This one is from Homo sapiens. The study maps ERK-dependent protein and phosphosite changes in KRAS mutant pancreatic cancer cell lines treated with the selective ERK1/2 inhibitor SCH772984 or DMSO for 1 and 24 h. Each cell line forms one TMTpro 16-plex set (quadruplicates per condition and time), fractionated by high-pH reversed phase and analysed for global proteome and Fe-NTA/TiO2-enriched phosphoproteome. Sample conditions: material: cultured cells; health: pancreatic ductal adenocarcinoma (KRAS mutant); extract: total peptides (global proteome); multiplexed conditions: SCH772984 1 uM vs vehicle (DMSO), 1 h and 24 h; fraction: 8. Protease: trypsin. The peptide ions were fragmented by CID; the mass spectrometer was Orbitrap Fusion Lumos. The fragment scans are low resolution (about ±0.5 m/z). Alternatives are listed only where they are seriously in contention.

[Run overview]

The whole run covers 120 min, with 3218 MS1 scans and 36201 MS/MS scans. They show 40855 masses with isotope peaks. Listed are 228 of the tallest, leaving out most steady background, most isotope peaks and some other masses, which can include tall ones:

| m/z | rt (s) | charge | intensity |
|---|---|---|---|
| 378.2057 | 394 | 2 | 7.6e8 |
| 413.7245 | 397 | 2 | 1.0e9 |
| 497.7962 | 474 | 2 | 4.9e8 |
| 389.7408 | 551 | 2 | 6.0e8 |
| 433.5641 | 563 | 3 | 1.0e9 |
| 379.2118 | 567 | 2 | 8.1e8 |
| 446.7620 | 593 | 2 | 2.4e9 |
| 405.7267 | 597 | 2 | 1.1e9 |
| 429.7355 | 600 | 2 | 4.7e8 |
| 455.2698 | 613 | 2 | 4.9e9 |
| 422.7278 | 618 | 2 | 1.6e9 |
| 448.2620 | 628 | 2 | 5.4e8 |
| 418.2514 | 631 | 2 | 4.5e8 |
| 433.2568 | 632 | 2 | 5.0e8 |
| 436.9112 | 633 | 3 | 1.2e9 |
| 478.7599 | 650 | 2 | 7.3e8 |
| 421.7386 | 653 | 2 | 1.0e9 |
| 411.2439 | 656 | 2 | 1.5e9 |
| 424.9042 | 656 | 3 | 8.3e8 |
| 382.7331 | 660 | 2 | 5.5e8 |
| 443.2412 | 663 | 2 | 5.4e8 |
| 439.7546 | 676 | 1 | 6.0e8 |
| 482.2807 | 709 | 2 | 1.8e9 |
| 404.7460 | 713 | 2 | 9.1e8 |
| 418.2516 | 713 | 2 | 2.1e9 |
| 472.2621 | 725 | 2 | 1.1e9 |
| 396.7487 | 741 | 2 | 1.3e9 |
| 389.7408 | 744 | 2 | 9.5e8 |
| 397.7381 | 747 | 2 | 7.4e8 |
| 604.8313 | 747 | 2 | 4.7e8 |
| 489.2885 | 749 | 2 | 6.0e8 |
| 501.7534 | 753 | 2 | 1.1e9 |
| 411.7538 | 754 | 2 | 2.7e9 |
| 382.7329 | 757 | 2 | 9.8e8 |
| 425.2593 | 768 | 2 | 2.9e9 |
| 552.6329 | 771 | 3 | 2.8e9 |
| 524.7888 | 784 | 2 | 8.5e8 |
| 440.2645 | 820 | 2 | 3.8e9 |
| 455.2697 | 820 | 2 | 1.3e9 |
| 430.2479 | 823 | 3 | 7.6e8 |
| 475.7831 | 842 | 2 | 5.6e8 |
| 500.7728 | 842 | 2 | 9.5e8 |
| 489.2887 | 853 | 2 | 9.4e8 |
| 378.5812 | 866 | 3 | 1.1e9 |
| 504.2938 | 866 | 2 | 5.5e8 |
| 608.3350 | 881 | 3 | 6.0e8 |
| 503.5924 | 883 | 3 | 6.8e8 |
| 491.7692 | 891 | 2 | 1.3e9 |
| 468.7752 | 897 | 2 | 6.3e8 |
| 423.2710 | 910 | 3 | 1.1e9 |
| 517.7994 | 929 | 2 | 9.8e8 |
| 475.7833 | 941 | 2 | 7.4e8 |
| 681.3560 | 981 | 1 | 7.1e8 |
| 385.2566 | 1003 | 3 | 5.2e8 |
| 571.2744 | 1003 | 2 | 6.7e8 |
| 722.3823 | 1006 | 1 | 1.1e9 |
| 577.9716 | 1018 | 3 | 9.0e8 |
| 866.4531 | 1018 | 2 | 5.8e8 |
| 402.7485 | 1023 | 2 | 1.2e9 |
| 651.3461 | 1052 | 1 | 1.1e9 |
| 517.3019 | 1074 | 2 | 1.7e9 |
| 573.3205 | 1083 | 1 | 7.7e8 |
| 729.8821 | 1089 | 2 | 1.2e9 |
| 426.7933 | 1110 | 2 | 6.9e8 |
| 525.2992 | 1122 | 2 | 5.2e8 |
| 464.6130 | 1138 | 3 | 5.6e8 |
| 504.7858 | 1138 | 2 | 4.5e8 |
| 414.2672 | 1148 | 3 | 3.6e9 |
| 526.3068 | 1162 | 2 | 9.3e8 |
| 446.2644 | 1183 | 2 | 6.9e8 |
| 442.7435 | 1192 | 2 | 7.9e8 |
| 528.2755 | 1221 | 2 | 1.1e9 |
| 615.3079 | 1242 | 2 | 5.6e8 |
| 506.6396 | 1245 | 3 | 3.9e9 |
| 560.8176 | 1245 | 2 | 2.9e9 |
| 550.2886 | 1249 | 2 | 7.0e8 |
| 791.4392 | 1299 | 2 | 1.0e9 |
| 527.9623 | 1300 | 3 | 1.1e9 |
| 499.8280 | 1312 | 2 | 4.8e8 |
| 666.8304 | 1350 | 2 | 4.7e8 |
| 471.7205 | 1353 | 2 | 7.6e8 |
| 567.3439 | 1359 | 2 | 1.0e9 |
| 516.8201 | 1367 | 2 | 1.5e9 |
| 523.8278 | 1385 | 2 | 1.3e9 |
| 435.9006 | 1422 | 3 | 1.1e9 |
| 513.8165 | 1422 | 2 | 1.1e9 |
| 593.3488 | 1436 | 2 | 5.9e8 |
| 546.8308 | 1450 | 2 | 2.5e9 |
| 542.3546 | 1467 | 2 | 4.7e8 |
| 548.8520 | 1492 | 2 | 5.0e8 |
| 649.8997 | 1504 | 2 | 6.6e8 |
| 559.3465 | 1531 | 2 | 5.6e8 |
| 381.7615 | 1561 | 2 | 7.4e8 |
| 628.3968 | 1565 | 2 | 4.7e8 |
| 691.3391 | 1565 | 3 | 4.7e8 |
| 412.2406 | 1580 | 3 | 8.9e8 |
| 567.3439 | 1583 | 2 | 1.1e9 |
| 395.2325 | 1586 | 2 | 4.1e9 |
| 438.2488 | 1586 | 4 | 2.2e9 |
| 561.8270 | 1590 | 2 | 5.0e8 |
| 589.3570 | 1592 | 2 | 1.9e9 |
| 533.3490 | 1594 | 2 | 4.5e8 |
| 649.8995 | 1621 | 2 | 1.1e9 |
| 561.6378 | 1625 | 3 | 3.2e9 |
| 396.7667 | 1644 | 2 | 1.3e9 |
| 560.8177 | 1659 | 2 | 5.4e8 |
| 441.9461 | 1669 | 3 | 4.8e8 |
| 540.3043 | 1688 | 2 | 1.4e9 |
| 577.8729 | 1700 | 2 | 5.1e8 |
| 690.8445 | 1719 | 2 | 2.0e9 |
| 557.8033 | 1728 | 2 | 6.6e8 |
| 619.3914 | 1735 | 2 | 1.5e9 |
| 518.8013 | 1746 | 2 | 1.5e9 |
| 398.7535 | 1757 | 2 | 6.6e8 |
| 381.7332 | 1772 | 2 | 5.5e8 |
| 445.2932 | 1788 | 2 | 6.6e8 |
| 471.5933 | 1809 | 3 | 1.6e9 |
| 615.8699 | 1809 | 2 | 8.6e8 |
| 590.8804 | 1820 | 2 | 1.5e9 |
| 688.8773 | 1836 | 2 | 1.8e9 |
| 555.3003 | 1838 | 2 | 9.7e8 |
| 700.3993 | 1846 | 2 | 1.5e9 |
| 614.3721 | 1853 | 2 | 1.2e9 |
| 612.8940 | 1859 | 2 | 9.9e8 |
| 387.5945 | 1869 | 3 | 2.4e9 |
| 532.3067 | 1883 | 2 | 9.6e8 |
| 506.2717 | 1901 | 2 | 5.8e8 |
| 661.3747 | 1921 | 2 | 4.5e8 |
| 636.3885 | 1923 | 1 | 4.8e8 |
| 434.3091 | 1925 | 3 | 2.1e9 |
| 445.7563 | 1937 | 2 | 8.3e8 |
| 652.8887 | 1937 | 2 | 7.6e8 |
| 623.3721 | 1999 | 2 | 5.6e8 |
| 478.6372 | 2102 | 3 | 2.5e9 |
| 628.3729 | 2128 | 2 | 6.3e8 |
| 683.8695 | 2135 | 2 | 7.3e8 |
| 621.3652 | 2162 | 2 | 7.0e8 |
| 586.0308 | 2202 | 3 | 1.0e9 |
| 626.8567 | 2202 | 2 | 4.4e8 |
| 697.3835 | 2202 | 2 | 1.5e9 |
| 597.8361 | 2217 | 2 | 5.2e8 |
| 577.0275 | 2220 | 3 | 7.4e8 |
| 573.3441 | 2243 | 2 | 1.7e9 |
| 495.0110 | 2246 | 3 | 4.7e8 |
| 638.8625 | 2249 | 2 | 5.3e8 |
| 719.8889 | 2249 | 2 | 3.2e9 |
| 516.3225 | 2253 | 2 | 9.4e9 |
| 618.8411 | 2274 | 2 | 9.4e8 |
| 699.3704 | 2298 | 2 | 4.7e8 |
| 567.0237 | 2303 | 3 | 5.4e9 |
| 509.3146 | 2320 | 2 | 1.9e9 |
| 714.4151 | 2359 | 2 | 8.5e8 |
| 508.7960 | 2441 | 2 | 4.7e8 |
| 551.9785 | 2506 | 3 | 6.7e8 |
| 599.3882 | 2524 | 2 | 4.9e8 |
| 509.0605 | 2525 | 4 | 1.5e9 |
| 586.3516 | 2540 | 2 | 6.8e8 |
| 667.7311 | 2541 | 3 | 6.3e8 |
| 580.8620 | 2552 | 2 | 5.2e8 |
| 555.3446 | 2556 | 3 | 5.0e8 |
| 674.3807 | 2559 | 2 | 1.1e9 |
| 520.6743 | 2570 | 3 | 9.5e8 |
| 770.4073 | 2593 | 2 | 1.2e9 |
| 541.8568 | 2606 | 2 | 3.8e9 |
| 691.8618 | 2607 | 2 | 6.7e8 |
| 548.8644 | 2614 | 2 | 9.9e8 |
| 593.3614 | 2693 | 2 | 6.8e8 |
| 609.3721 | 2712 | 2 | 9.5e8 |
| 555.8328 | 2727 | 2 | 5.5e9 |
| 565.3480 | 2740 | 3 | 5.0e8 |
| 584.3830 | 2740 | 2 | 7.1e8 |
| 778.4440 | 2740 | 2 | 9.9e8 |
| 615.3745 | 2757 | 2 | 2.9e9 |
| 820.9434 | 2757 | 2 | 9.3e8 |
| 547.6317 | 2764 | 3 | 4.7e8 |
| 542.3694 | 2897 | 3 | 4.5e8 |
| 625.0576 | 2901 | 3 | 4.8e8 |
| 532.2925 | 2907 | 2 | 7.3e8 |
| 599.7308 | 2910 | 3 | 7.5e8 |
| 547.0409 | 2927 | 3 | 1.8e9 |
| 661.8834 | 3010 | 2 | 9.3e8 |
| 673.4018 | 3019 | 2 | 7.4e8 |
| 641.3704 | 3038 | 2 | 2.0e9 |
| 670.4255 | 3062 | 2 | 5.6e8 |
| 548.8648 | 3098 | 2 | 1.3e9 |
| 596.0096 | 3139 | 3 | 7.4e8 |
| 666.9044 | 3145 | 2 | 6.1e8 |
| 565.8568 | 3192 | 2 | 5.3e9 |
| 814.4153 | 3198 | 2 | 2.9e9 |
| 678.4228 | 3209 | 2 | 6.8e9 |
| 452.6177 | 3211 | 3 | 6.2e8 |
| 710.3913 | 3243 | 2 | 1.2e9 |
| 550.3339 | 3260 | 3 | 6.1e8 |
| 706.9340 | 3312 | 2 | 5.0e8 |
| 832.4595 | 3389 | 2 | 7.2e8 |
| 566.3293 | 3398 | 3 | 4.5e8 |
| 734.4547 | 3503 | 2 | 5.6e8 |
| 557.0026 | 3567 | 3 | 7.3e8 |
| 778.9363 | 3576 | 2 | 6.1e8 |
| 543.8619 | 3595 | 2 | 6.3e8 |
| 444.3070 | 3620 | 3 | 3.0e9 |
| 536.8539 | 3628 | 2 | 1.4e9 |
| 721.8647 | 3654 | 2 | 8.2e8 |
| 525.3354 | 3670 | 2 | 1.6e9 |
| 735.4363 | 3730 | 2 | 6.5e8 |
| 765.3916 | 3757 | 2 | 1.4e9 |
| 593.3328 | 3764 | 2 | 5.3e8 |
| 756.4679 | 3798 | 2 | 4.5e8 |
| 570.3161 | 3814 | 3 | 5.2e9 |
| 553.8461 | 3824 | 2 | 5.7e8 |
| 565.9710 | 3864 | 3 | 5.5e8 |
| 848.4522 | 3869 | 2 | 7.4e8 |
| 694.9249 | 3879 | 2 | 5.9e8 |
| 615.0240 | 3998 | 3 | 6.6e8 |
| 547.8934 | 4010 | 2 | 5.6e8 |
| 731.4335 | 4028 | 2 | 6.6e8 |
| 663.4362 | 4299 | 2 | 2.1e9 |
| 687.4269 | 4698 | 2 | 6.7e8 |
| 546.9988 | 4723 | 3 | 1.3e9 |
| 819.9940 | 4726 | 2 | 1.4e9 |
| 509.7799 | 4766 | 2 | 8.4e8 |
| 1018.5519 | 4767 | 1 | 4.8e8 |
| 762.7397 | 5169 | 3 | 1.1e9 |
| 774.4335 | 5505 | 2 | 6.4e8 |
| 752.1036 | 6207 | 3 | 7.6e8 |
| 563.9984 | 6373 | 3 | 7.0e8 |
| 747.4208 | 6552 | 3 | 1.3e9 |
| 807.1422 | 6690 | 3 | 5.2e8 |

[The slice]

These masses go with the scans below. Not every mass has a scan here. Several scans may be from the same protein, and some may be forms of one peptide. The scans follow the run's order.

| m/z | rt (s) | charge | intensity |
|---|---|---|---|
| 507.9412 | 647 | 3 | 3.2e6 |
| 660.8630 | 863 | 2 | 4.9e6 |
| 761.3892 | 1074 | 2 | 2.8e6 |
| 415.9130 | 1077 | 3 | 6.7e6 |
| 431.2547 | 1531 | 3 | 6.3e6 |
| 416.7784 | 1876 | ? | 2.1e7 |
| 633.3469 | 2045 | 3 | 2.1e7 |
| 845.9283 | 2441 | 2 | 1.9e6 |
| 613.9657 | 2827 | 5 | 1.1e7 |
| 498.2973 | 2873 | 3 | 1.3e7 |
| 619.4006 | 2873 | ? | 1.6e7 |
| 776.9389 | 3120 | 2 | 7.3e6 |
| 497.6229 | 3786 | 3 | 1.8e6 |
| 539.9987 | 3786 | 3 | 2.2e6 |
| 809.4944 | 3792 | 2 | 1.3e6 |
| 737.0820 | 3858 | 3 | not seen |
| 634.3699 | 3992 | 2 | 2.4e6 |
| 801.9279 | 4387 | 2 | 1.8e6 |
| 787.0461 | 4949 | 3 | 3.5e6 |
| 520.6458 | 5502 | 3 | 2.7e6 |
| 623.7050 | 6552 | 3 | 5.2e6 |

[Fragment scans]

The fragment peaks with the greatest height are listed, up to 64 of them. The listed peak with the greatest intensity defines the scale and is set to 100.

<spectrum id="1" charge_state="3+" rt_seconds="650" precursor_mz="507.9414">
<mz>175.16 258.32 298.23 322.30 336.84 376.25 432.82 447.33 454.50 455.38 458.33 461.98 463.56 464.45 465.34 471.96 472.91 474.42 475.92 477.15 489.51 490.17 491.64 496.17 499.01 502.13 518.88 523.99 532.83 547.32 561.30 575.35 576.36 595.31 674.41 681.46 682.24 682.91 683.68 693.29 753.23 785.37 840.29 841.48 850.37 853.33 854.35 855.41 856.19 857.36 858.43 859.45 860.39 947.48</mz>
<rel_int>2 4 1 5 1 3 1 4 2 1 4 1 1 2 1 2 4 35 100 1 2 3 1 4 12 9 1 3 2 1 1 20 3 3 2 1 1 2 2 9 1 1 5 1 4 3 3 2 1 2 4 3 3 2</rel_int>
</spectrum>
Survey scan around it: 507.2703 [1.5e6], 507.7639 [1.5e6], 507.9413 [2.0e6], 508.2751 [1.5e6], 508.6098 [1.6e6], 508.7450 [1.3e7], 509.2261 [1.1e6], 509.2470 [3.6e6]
Fragment ions:
474.42: y9^2
575.35: b3
502.13: precursor-H2O^3
850.37: y8
458.33: y4
447.33: b2
376.25: b1
576.36: b3 M+1
595.31: y5
674.41: b11^2
947.48: y9
175.16: y1
Top hit: (+304.21)-AAQPPASHGPER
Posterior probability: 0.99
From: BAG family molecular chaperone regulator 3 (BAG3, O95817)

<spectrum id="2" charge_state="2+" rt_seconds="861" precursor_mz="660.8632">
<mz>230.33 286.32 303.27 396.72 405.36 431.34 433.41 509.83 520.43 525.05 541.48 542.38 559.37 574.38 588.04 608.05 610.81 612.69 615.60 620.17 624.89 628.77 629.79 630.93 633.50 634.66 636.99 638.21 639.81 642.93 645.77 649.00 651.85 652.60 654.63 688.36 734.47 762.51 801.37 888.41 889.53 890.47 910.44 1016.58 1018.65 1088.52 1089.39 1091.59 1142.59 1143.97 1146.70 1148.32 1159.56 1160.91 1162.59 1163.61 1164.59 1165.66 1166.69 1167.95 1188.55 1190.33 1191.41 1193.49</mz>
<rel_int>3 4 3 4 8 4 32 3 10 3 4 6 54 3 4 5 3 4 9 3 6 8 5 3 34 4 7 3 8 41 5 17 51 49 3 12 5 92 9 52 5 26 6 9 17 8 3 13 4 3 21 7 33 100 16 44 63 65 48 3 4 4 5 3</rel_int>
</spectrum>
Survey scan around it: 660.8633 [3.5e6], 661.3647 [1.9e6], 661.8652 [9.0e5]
Fragment ions:
762.51: b4
559.37: y4
888.41: y7
651.85: precursor-H2O^2
633.50: b3
433.41: b1
890.47: b5
1146.70: b7
1018.65: b6
688.36: y5
520.43: b2
615.60: b3-H2O
801.37: y6
405.36: a1
542.38: y4-NH3
734.47: a4
889.53: y7 M+1
634.66: b3 M+1
286.32: y2-NH3
431.34: y3
303.27: y2
Top hit: (+304.21)-QSLEQQQR
Posterior probability: 0.99
From: Zinc finger protein 609 (ZNF609, O15014)

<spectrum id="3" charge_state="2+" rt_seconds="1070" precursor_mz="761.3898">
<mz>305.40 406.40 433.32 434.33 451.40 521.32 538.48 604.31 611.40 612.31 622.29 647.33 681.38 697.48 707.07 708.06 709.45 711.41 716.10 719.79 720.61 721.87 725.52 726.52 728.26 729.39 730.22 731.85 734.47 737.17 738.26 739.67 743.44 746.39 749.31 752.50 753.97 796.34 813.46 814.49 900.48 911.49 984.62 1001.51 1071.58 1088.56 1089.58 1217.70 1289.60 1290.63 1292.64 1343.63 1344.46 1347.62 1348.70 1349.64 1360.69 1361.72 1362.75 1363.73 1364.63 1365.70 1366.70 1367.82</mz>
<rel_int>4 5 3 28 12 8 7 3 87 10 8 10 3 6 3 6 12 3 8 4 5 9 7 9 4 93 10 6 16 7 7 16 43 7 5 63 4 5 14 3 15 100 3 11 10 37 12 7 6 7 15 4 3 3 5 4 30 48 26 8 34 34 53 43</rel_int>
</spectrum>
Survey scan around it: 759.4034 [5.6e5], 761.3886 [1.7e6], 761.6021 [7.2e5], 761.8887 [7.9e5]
Fragment ions:
911.49: b6
611.40: y2
752.50: precursor-H2O^2
1088.56: y7
434.33: b1
900.48: y5
813.46: y4
709.45: b4
451.40: y1
1089.58: y7 M+1
1001.51: y6
612.31: y2 M+1
1071.58: b7 or y7-NH3
726.52: y3
521.32: b2
622.29: b3
406.40: a1
433.32: y1-H2O
604.31: b3-H2O
814.49: y4 M+1
681.38: a4
Top hit: (+304.21)-ESTSSDC(+57.02)K(+304.21)
Posterior probability: 0.99
From: Zinc finger protein 609 (ZNF609, O15014)

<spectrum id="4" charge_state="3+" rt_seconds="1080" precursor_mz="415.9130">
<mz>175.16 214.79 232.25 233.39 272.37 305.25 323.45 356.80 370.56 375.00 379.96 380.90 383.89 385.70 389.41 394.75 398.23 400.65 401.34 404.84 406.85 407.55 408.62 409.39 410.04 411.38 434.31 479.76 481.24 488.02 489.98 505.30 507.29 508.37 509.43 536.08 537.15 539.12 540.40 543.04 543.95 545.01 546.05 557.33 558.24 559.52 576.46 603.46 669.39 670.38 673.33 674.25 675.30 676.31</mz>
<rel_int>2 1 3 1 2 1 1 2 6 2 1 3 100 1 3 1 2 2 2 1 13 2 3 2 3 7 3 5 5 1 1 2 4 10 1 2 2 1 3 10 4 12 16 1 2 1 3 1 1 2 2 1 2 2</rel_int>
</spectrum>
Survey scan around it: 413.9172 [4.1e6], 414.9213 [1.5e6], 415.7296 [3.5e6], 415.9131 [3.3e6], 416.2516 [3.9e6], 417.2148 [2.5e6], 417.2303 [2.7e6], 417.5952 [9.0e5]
Fragment ions:
406.85: y7^2
434.31: b1
576.46: b3
505.30: b2
670.38: y5
Top hit: (+304.21)-EAALERPR
Posterior probability: 0.90
From: Protein arginine N-methyltransferase 6 (PRMT6, Q96LA8)

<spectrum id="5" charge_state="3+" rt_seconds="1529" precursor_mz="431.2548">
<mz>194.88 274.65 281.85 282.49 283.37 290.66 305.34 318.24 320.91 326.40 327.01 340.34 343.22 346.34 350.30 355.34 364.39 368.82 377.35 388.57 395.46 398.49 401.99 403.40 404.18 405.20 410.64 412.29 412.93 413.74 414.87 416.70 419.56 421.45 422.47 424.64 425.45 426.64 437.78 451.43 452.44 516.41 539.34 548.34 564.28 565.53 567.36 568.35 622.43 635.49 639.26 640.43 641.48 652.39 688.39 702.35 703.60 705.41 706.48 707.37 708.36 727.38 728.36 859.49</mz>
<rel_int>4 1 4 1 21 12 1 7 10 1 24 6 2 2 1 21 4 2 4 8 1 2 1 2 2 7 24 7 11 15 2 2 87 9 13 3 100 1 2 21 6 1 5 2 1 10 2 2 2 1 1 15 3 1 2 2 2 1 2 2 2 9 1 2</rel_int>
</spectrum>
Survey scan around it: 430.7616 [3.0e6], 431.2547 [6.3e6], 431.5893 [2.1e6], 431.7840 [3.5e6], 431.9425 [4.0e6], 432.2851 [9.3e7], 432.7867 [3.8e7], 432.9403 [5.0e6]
Fragment ions: none made
Top hit: unassigned

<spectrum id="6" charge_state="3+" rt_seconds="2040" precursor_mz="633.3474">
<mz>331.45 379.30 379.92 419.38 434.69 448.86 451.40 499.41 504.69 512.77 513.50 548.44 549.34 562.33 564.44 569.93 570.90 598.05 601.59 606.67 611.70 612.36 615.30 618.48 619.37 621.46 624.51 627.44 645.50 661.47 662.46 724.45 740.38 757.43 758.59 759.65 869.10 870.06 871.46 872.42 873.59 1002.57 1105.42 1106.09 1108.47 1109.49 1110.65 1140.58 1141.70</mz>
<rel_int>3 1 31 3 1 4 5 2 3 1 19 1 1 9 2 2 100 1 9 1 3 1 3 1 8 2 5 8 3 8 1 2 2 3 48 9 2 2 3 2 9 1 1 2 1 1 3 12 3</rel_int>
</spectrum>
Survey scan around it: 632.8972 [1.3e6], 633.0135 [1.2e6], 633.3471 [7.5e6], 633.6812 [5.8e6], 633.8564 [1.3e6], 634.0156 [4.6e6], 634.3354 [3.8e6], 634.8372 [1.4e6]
Fragment ions:
758.59: y4
379.92: y4^2
513.50: b6^2
1140.58: b7
759.65: y4 M+1
873.59: y5
619.37: b8^2
661.47: y3
451.40: y1
448.86: b5^2
645.50: b3
331.45: y3^2
419.38: b1
1141.70: b7 M+1
740.38: y10^2
724.45: b10^2
662.46: y3 M+1
Top hit: (+304.21)-NPENHEDPPLK(+304.21)
Posterior probability: 0.99
From: tRNA (guanine(37)-N(1))-methyltransferase (TRMT5, Q32P41)

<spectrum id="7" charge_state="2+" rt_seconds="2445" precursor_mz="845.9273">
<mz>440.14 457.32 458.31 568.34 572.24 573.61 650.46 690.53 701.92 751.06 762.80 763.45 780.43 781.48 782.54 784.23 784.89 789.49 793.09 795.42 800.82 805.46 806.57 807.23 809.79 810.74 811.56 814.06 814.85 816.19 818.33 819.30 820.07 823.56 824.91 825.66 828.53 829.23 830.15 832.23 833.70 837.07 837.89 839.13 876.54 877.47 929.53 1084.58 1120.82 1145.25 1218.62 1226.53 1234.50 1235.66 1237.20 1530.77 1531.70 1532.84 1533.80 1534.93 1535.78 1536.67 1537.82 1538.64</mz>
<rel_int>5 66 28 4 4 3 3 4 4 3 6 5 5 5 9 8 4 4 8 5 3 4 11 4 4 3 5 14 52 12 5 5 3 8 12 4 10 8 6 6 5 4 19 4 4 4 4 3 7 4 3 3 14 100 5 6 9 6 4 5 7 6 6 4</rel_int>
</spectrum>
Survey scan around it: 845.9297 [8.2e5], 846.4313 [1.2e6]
Fragment ions:
457.32: y4
458.31: y4 M+1
837.89: precursor-NH3^2
1234.50: b8
763.45: b4
440.14: y4-NH3
837.07: precursor-H2O^2
572.24: y5
876.54: b5
1226.53: y11
650.46: b3
Top hit: (+304.21)-C(+57.02)NAIINEDPNAR
Posterior probability: 0.90
From: Kinesin-like protein KIF1C (KIF1C, O43896)

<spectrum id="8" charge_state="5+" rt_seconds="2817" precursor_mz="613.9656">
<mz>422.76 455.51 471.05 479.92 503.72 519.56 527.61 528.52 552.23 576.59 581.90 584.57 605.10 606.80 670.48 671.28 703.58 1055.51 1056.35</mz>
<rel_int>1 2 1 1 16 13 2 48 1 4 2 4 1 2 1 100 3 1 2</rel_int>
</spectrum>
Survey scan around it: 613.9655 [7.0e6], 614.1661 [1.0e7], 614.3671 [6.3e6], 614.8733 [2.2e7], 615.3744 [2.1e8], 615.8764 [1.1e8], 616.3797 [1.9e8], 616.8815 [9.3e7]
Fragment ions:
671.28: b10^3
528.52: y7^2
519.56: y7-H2O^2
584.57: b5^2
703.58: b11^3
Top hit: (+304.21)-EVDSK(+304.21)PVSQK(+304.21)PPPPSEK(+304.21)
Posterior probability: 0.60
Runners-up: anything else, 0.40
From: BAG family molecular chaperone regulator 3 (BAG3, O95817), if the peptide is right

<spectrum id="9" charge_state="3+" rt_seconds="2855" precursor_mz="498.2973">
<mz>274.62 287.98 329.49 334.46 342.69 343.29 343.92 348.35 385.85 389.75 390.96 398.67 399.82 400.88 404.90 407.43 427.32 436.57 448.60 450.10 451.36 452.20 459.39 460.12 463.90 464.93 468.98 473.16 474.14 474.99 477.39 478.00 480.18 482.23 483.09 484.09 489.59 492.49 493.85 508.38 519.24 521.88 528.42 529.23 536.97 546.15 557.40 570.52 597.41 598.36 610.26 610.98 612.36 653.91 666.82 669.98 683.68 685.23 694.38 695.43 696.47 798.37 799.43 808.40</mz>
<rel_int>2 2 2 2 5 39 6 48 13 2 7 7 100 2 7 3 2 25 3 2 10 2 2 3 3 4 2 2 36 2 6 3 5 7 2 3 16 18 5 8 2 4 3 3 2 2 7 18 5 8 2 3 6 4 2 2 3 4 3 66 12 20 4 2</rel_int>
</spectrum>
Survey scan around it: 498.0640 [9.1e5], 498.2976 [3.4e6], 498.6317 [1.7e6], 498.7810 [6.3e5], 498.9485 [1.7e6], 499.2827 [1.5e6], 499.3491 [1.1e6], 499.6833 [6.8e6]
Fragment ions:
399.82: b4^2
695.43: y3
348.35: y3^2
343.29: b3^2
798.37: b4
492.49: precursor-H2O^3
696.47: y3 M+1
451.36: y1
598.36: y2
557.40: b2
404.90: y4^2
799.43: b4 M+1
521.88: b6^2
452.20: y1 M+1
Top hit: (+304.21)-DHQLPFK(+304.21)
Posterior probability: 0.99
From: tRNA (guanine(37)-N(1))-methyltransferase (TRMT5, Q32P41)

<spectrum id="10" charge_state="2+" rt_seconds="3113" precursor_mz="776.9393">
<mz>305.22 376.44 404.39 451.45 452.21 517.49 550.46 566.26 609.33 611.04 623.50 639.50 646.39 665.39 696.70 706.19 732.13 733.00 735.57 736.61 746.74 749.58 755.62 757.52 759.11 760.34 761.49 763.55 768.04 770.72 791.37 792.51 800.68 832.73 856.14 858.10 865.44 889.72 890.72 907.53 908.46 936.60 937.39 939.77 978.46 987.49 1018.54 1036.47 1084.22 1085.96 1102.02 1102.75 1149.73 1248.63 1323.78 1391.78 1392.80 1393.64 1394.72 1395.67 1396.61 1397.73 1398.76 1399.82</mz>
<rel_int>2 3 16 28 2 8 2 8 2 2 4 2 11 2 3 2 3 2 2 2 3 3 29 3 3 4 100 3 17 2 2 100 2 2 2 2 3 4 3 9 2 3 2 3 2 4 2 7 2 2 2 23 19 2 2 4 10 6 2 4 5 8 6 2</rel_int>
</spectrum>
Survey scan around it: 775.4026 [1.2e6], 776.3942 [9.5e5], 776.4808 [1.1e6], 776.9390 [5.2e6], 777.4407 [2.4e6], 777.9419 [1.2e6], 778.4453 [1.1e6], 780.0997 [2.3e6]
Fragment ions:
792.51: y4
761.49: b4
451.45: y1
1102.75: b7
1149.73: y7
768.04: precursor-H2O^2
404.39: b1
646.39: b3
907.53: y5
517.49: b2
566.26: y2
1036.47: y6
987.49: b6
376.44: a1
908.46: y5 M+1
Top hit: (+304.21)-VIEDPEDK(+304.21)
Posterior probability: 0.99
From: tRNA (guanine(37)-N(1))-methyltransferase (TRMT5, Q32P41)

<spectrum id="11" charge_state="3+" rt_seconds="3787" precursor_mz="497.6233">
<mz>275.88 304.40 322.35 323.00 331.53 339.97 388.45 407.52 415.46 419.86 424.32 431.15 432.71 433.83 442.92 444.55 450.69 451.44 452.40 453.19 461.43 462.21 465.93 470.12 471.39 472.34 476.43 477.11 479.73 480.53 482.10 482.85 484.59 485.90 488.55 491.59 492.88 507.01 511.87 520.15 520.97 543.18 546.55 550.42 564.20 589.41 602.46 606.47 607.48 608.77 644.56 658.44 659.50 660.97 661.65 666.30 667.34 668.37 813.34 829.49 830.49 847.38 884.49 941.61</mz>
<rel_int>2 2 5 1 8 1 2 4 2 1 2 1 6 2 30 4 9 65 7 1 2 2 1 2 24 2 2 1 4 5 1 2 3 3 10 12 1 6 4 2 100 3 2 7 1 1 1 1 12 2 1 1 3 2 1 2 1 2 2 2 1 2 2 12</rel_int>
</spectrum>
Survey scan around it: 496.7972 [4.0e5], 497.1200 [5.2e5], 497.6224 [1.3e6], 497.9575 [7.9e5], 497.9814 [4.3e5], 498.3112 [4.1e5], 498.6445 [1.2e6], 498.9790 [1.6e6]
Fragment ions:
451.44: y1
442.92: b5^2
941.61: b6
607.48: y3
452.40: b1
550.42: y2
407.52: b4^2
275.88: y2^2
884.49: b5
Top hit: (+304.21)-M(+15.99)VDFAGVK(+304.21)
Posterior probability: 0.99
From: Catechol O-methyltransferase (COMT, P21964)

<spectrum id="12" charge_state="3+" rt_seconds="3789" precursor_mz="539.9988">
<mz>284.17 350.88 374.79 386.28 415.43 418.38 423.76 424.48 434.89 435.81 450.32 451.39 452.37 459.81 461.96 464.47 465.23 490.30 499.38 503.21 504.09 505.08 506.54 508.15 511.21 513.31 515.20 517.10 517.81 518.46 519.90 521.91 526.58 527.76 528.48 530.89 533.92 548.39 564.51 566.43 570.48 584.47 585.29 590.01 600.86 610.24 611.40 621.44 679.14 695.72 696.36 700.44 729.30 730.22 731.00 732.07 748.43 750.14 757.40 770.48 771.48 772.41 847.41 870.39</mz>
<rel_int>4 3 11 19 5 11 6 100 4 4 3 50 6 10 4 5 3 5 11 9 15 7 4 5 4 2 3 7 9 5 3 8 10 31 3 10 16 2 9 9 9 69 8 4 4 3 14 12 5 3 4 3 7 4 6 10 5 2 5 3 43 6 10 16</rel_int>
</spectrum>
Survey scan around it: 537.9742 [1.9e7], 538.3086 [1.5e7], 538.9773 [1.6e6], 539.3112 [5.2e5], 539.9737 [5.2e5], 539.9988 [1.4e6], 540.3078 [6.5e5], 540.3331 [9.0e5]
Fragment ions:
424.48: y5^2
584.47: b9^2
451.39: y1
771.48: b5
527.76: b8^2
386.28: b5^2
621.44: y3
418.38: b1
499.38: b7^2
459.81: y6^2
847.41: y5
564.51: y2
772.41: b5 M+1
452.37: y1 M+1
600.86: y9^2
700.44: b4
Top hit: (+304.21)-LPGQAPEGLK(+304.21)
Posterior probability: 0.99
From: Zinc finger protein 609 (ZNF609, O15014)

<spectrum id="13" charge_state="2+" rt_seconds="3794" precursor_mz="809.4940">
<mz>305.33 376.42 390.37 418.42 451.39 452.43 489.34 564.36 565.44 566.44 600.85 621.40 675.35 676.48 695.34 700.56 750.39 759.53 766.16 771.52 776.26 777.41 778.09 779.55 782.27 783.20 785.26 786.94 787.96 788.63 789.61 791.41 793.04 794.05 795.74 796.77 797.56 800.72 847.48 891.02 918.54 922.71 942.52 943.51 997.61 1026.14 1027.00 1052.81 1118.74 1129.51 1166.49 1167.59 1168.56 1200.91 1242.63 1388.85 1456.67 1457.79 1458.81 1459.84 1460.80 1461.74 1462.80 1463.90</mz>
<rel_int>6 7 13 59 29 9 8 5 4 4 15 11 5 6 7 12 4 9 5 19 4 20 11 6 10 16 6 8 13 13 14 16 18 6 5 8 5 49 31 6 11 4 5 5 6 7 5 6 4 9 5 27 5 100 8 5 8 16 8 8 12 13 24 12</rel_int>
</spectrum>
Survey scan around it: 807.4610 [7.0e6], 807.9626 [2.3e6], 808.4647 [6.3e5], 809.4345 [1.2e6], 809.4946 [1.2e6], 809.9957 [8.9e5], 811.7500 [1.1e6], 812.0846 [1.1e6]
Same neutral mass as scan 12, in a different charge state and at about the same time. Recurring here: scan 12's b1, b4, b5, y1, y2, y3, y5 and y9^2.
Fragment ions:
1200.91: y9
418.42: b1
800.72: precursor-H2O^2
847.48: y5
451.39: y1
1167.59: b9
771.52: b5
600.85: y9^2
390.37: a1
700.56: b4
621.40: y3
918.54: y6
452.43: y1 M+1
997.61: b7
564.36: y2
1168.56: b9 M+1
750.39: y4
Top hit: (+304.21)-LPGQAPEGLK(+304.21)
Posterior probability: 0.99
From: Zinc finger protein 609 (ZNF609, O15014)

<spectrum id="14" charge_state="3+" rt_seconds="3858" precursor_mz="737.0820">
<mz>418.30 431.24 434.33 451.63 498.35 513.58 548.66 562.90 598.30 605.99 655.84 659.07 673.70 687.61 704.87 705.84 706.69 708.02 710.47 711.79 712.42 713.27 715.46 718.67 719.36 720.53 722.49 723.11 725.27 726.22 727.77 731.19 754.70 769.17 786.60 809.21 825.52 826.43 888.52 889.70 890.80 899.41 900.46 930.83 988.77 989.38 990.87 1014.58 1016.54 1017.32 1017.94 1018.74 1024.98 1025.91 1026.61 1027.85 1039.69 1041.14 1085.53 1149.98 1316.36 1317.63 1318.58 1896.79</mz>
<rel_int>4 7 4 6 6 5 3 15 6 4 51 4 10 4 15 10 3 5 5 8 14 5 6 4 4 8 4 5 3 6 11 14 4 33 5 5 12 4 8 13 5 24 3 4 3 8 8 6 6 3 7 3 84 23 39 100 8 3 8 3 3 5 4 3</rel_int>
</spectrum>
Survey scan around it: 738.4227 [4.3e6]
Fragment ions:
655.84: b6^2
769.17: b8^2
899.41: y7
562.90: b4^2
731.19: precursor-H2O^3
712.42: b7^2
889.70: b10^2
825.52: b9^2
1085.53: y9
888.52: y12^2
431.24: y3
1017.94: b12^2
598.30: b5^2
1014.58: y8
498.35: b3^2
786.60: y6
434.33: b1
900.46: y7 M+1
Top hit: (+304.21)-EK(+304.21)EEADLLLEQQR
Posterior probability: 0.99
From: Kinesin-like protein KIF1C (KIF1C, O43896) (or a close relative)

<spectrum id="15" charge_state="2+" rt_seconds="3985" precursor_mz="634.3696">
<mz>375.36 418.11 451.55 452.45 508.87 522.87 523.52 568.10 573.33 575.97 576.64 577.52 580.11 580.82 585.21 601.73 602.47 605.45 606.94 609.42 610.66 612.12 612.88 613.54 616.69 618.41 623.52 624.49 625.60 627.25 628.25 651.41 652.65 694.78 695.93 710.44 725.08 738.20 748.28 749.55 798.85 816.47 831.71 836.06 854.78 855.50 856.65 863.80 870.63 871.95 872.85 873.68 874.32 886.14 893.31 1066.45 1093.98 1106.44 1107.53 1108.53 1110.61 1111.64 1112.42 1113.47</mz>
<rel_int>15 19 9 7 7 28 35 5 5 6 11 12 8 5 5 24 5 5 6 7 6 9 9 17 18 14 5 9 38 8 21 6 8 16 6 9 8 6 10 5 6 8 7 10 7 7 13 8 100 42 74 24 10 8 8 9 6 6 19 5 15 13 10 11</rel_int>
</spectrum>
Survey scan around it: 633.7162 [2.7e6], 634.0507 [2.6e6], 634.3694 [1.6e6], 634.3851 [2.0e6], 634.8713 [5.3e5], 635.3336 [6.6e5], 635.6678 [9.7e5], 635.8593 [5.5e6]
Fragment ions:
625.60: precursor-H2O^2
523.52: b2
375.36: y3
816.47: y7
651.41: b3
623.52: a3
Top hit: (+304.21)-FAQLELSR
Posterior probability: 0.90
From: Protein arginine N-methyltransferase 6 (PRMT6, Q96LA8)

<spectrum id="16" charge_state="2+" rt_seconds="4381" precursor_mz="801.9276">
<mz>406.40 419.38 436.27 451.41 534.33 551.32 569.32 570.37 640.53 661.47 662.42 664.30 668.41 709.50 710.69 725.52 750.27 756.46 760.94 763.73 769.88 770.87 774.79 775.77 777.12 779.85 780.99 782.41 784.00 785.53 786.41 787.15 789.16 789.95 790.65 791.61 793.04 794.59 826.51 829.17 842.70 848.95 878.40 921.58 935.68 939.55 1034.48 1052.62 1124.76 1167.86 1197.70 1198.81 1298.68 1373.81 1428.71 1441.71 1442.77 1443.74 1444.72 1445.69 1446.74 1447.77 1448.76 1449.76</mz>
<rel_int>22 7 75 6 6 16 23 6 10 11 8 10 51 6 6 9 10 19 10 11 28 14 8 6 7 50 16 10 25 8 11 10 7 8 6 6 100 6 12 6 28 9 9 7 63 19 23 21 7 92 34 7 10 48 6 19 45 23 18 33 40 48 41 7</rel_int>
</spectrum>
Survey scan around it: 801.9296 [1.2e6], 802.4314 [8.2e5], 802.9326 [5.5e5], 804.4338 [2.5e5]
Fragment ions:
793.04: precursor-H2O^2
1167.86: b8
436.27: y3
935.68: y8
668.41: b3
1197.70: y10
569.32: b2
1034.48: y9
406.40: b1
1052.62: b7
939.55: b6
551.32: y4 or b2-H2O
826.51: b5
664.30: y5
640.53: a3
725.52: b4
878.40: y7
1198.81: y10 M+1
921.58: b6-H2O
419.38: y3-NH3
570.37: b2 M+1
1428.71: b10
534.33: y4-NH3
Top hit: (+304.21)-TYVGTLLDC(+57.02)TR
Posterior probability: 0.99
From: Zinc finger protein 609 (ZNF609, O15014)

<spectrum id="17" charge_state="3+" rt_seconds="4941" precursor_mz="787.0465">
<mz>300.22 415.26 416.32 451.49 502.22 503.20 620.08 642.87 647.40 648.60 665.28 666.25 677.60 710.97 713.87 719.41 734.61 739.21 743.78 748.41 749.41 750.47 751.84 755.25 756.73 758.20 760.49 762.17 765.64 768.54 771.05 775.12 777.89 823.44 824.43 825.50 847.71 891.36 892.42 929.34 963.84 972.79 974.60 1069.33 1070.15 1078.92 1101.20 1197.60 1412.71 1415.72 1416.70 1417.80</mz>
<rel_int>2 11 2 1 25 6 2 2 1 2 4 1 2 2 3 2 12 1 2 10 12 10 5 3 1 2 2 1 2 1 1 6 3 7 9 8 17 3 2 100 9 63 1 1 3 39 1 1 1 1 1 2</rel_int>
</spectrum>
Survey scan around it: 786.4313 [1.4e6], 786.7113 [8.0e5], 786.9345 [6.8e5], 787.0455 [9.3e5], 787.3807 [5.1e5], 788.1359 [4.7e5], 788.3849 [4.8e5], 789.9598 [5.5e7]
Fragment ions: none made
Top hit: no confident match

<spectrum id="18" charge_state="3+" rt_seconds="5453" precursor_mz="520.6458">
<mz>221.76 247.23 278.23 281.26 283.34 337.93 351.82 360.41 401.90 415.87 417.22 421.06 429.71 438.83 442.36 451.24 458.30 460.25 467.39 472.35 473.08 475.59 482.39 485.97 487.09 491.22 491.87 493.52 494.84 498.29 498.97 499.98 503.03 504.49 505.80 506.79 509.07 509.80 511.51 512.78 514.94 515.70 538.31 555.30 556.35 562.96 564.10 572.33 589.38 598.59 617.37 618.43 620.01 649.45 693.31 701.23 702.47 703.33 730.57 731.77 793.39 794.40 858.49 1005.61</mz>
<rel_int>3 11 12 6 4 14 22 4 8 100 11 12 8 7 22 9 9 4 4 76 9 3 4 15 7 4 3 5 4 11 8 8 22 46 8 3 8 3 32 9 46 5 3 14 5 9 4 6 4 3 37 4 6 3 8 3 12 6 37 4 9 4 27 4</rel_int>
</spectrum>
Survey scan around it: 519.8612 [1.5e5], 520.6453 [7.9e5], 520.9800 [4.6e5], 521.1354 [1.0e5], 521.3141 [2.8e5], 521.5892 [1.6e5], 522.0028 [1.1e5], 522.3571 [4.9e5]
Fragment ions:
415.87: b4^2
472.35: b5^2
504.49: y4
514.94: precursor-H2O^3
730.57: y6
617.37: y5
858.49: y7
442.36: b1
351.82: b3^2
555.30: b2
702.47: b3
278.23: b2^2
417.22: y3
693.31: b9^2
429.71: y7^2
572.33: b7^2
703.33: b3 M+1
556.35: b2 M+1
618.43: y5 M+1
1005.61: y8
731.77: y6 M+1
221.76: b1^2
Top hit: (+304.21)-HLFQLLSIER
Posterior probability: 0.99
From: Golgi-specific brefeldin A-resistance guanine nucleotide exchange factor 1 (GBF1, Q92538)

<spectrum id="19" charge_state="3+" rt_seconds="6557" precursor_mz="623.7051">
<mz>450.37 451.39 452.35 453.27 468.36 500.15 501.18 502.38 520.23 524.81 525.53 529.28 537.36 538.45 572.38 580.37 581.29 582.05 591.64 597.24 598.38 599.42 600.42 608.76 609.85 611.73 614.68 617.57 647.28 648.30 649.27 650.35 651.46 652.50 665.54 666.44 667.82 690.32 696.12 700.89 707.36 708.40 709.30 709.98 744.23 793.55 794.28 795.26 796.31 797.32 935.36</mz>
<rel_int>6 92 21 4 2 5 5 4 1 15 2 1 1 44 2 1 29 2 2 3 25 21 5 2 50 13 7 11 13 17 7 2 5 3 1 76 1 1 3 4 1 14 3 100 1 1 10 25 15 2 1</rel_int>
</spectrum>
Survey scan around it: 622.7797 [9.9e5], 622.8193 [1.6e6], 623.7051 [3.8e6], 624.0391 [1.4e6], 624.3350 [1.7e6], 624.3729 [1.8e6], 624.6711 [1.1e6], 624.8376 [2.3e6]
Fragment ions:
709.98: b10^2
451.39: y1
666.44: b9^2
609.85: b8^2
538.45: y2
581.29: b7^2
452.35: y1 M+1
648.30: a3
524.81: b6^2
708.40: y4
651.46: y3
700.89: b10-H2O^2
709.30: y4 M+1
572.38: b7-H2O^2
Top hit: (+304.21)-EELMQLLGLSK(+304.21)
Posterior probability: 0.99
From: tRNA (guanine(37)-N(1))-methyltransferase (TRMT5, Q32P41)

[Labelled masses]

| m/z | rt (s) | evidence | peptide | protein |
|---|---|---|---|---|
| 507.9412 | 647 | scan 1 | (+304.21)-AAQPPASHGPER | BAG3 |
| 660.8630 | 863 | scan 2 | (+304.21)-QSLEQQQR | ZNF609 |
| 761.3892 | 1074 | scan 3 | (+304.21)-ESTSSDC(+57.02)K(+304.21) | ZNF609 |
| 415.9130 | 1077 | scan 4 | (+304.21)-EAALERPR | PRMT6 |
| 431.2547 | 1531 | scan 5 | not assigned | - |
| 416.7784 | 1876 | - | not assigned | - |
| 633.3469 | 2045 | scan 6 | (+304.21)-NPENHEDPPLK(+304.21) | TRMT5 |
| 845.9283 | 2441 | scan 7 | (+304.21)-C(+57.02)NAIINEDPNAR | KIF1C |
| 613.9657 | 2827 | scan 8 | (+304.21)-EVDSK(+304.21)PVSQK(+304.21)PPPPSEK(+304.21) (uncertain) | BAG3, if the peptide is right |
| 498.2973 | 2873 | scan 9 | (+304.21)-DHQLPFK(+304.21) | TRMT5 |
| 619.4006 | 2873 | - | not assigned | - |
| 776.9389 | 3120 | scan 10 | (+304.21)-VIEDPEDK(+304.21) | TRMT5 |
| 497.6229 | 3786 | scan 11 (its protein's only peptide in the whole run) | (+304.21)-M(+15.99)VDFAGVK(+304.21) | COMT (rests on one peptide) |
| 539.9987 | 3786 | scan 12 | (+304.21)-LPGQAPEGLK(+304.21) | ZNF609 |
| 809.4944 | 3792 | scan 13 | (+304.21)-LPGQAPEGLK(+304.21) | ZNF609 |
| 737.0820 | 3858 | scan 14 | (+304.21)-EK(+304.21)EEADLLLEQQR | KIF1C (or a close relative) |
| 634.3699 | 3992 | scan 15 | (+304.21)-FAQLELSR | PRMT6 |
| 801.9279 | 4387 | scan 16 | (+304.21)-TYVGTLLDC(+57.02)TR | ZNF609 |
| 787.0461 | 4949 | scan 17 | not assigned | - |
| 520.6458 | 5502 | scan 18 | (+304.21)-HLFQLLSIER | GBF1 |
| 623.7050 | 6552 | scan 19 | (+304.21)-EELMQLLGLSK(+304.21) | TRMT5 |

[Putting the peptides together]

- Scans 2, 3, 12, 13 and 16: 4 peptides of Zinc finger protein 609 (ZNF609, O15014). These scans cover residues 337-347, 1012-1019, 1089-1098 and 1185-1192 of its 1411 residues.
- Scans 4 and 15: 2 peptides of Protein arginine N-methyltransferase 6 (PRMT6, Q96LA8). These scans cover residues 30-37 and 253-260 of its 375 residues.
- Scans 6, 9, 10 and 19: 4 peptides of tRNA (guanine(37)-N(1))-methyltransferase (TRMT5, Q32P41). These scans cover residues 126-133, 213-219, 366-376 and 480-490 of its 509 residues.
- Scans 7 and 14: 2 peptides of Kinesin-like protein KIF1C (KIF1C, O43896). These scans cover residues 350-361 and 657-669 of its 1103 residues. 1 of the peptides could also come from a close relative.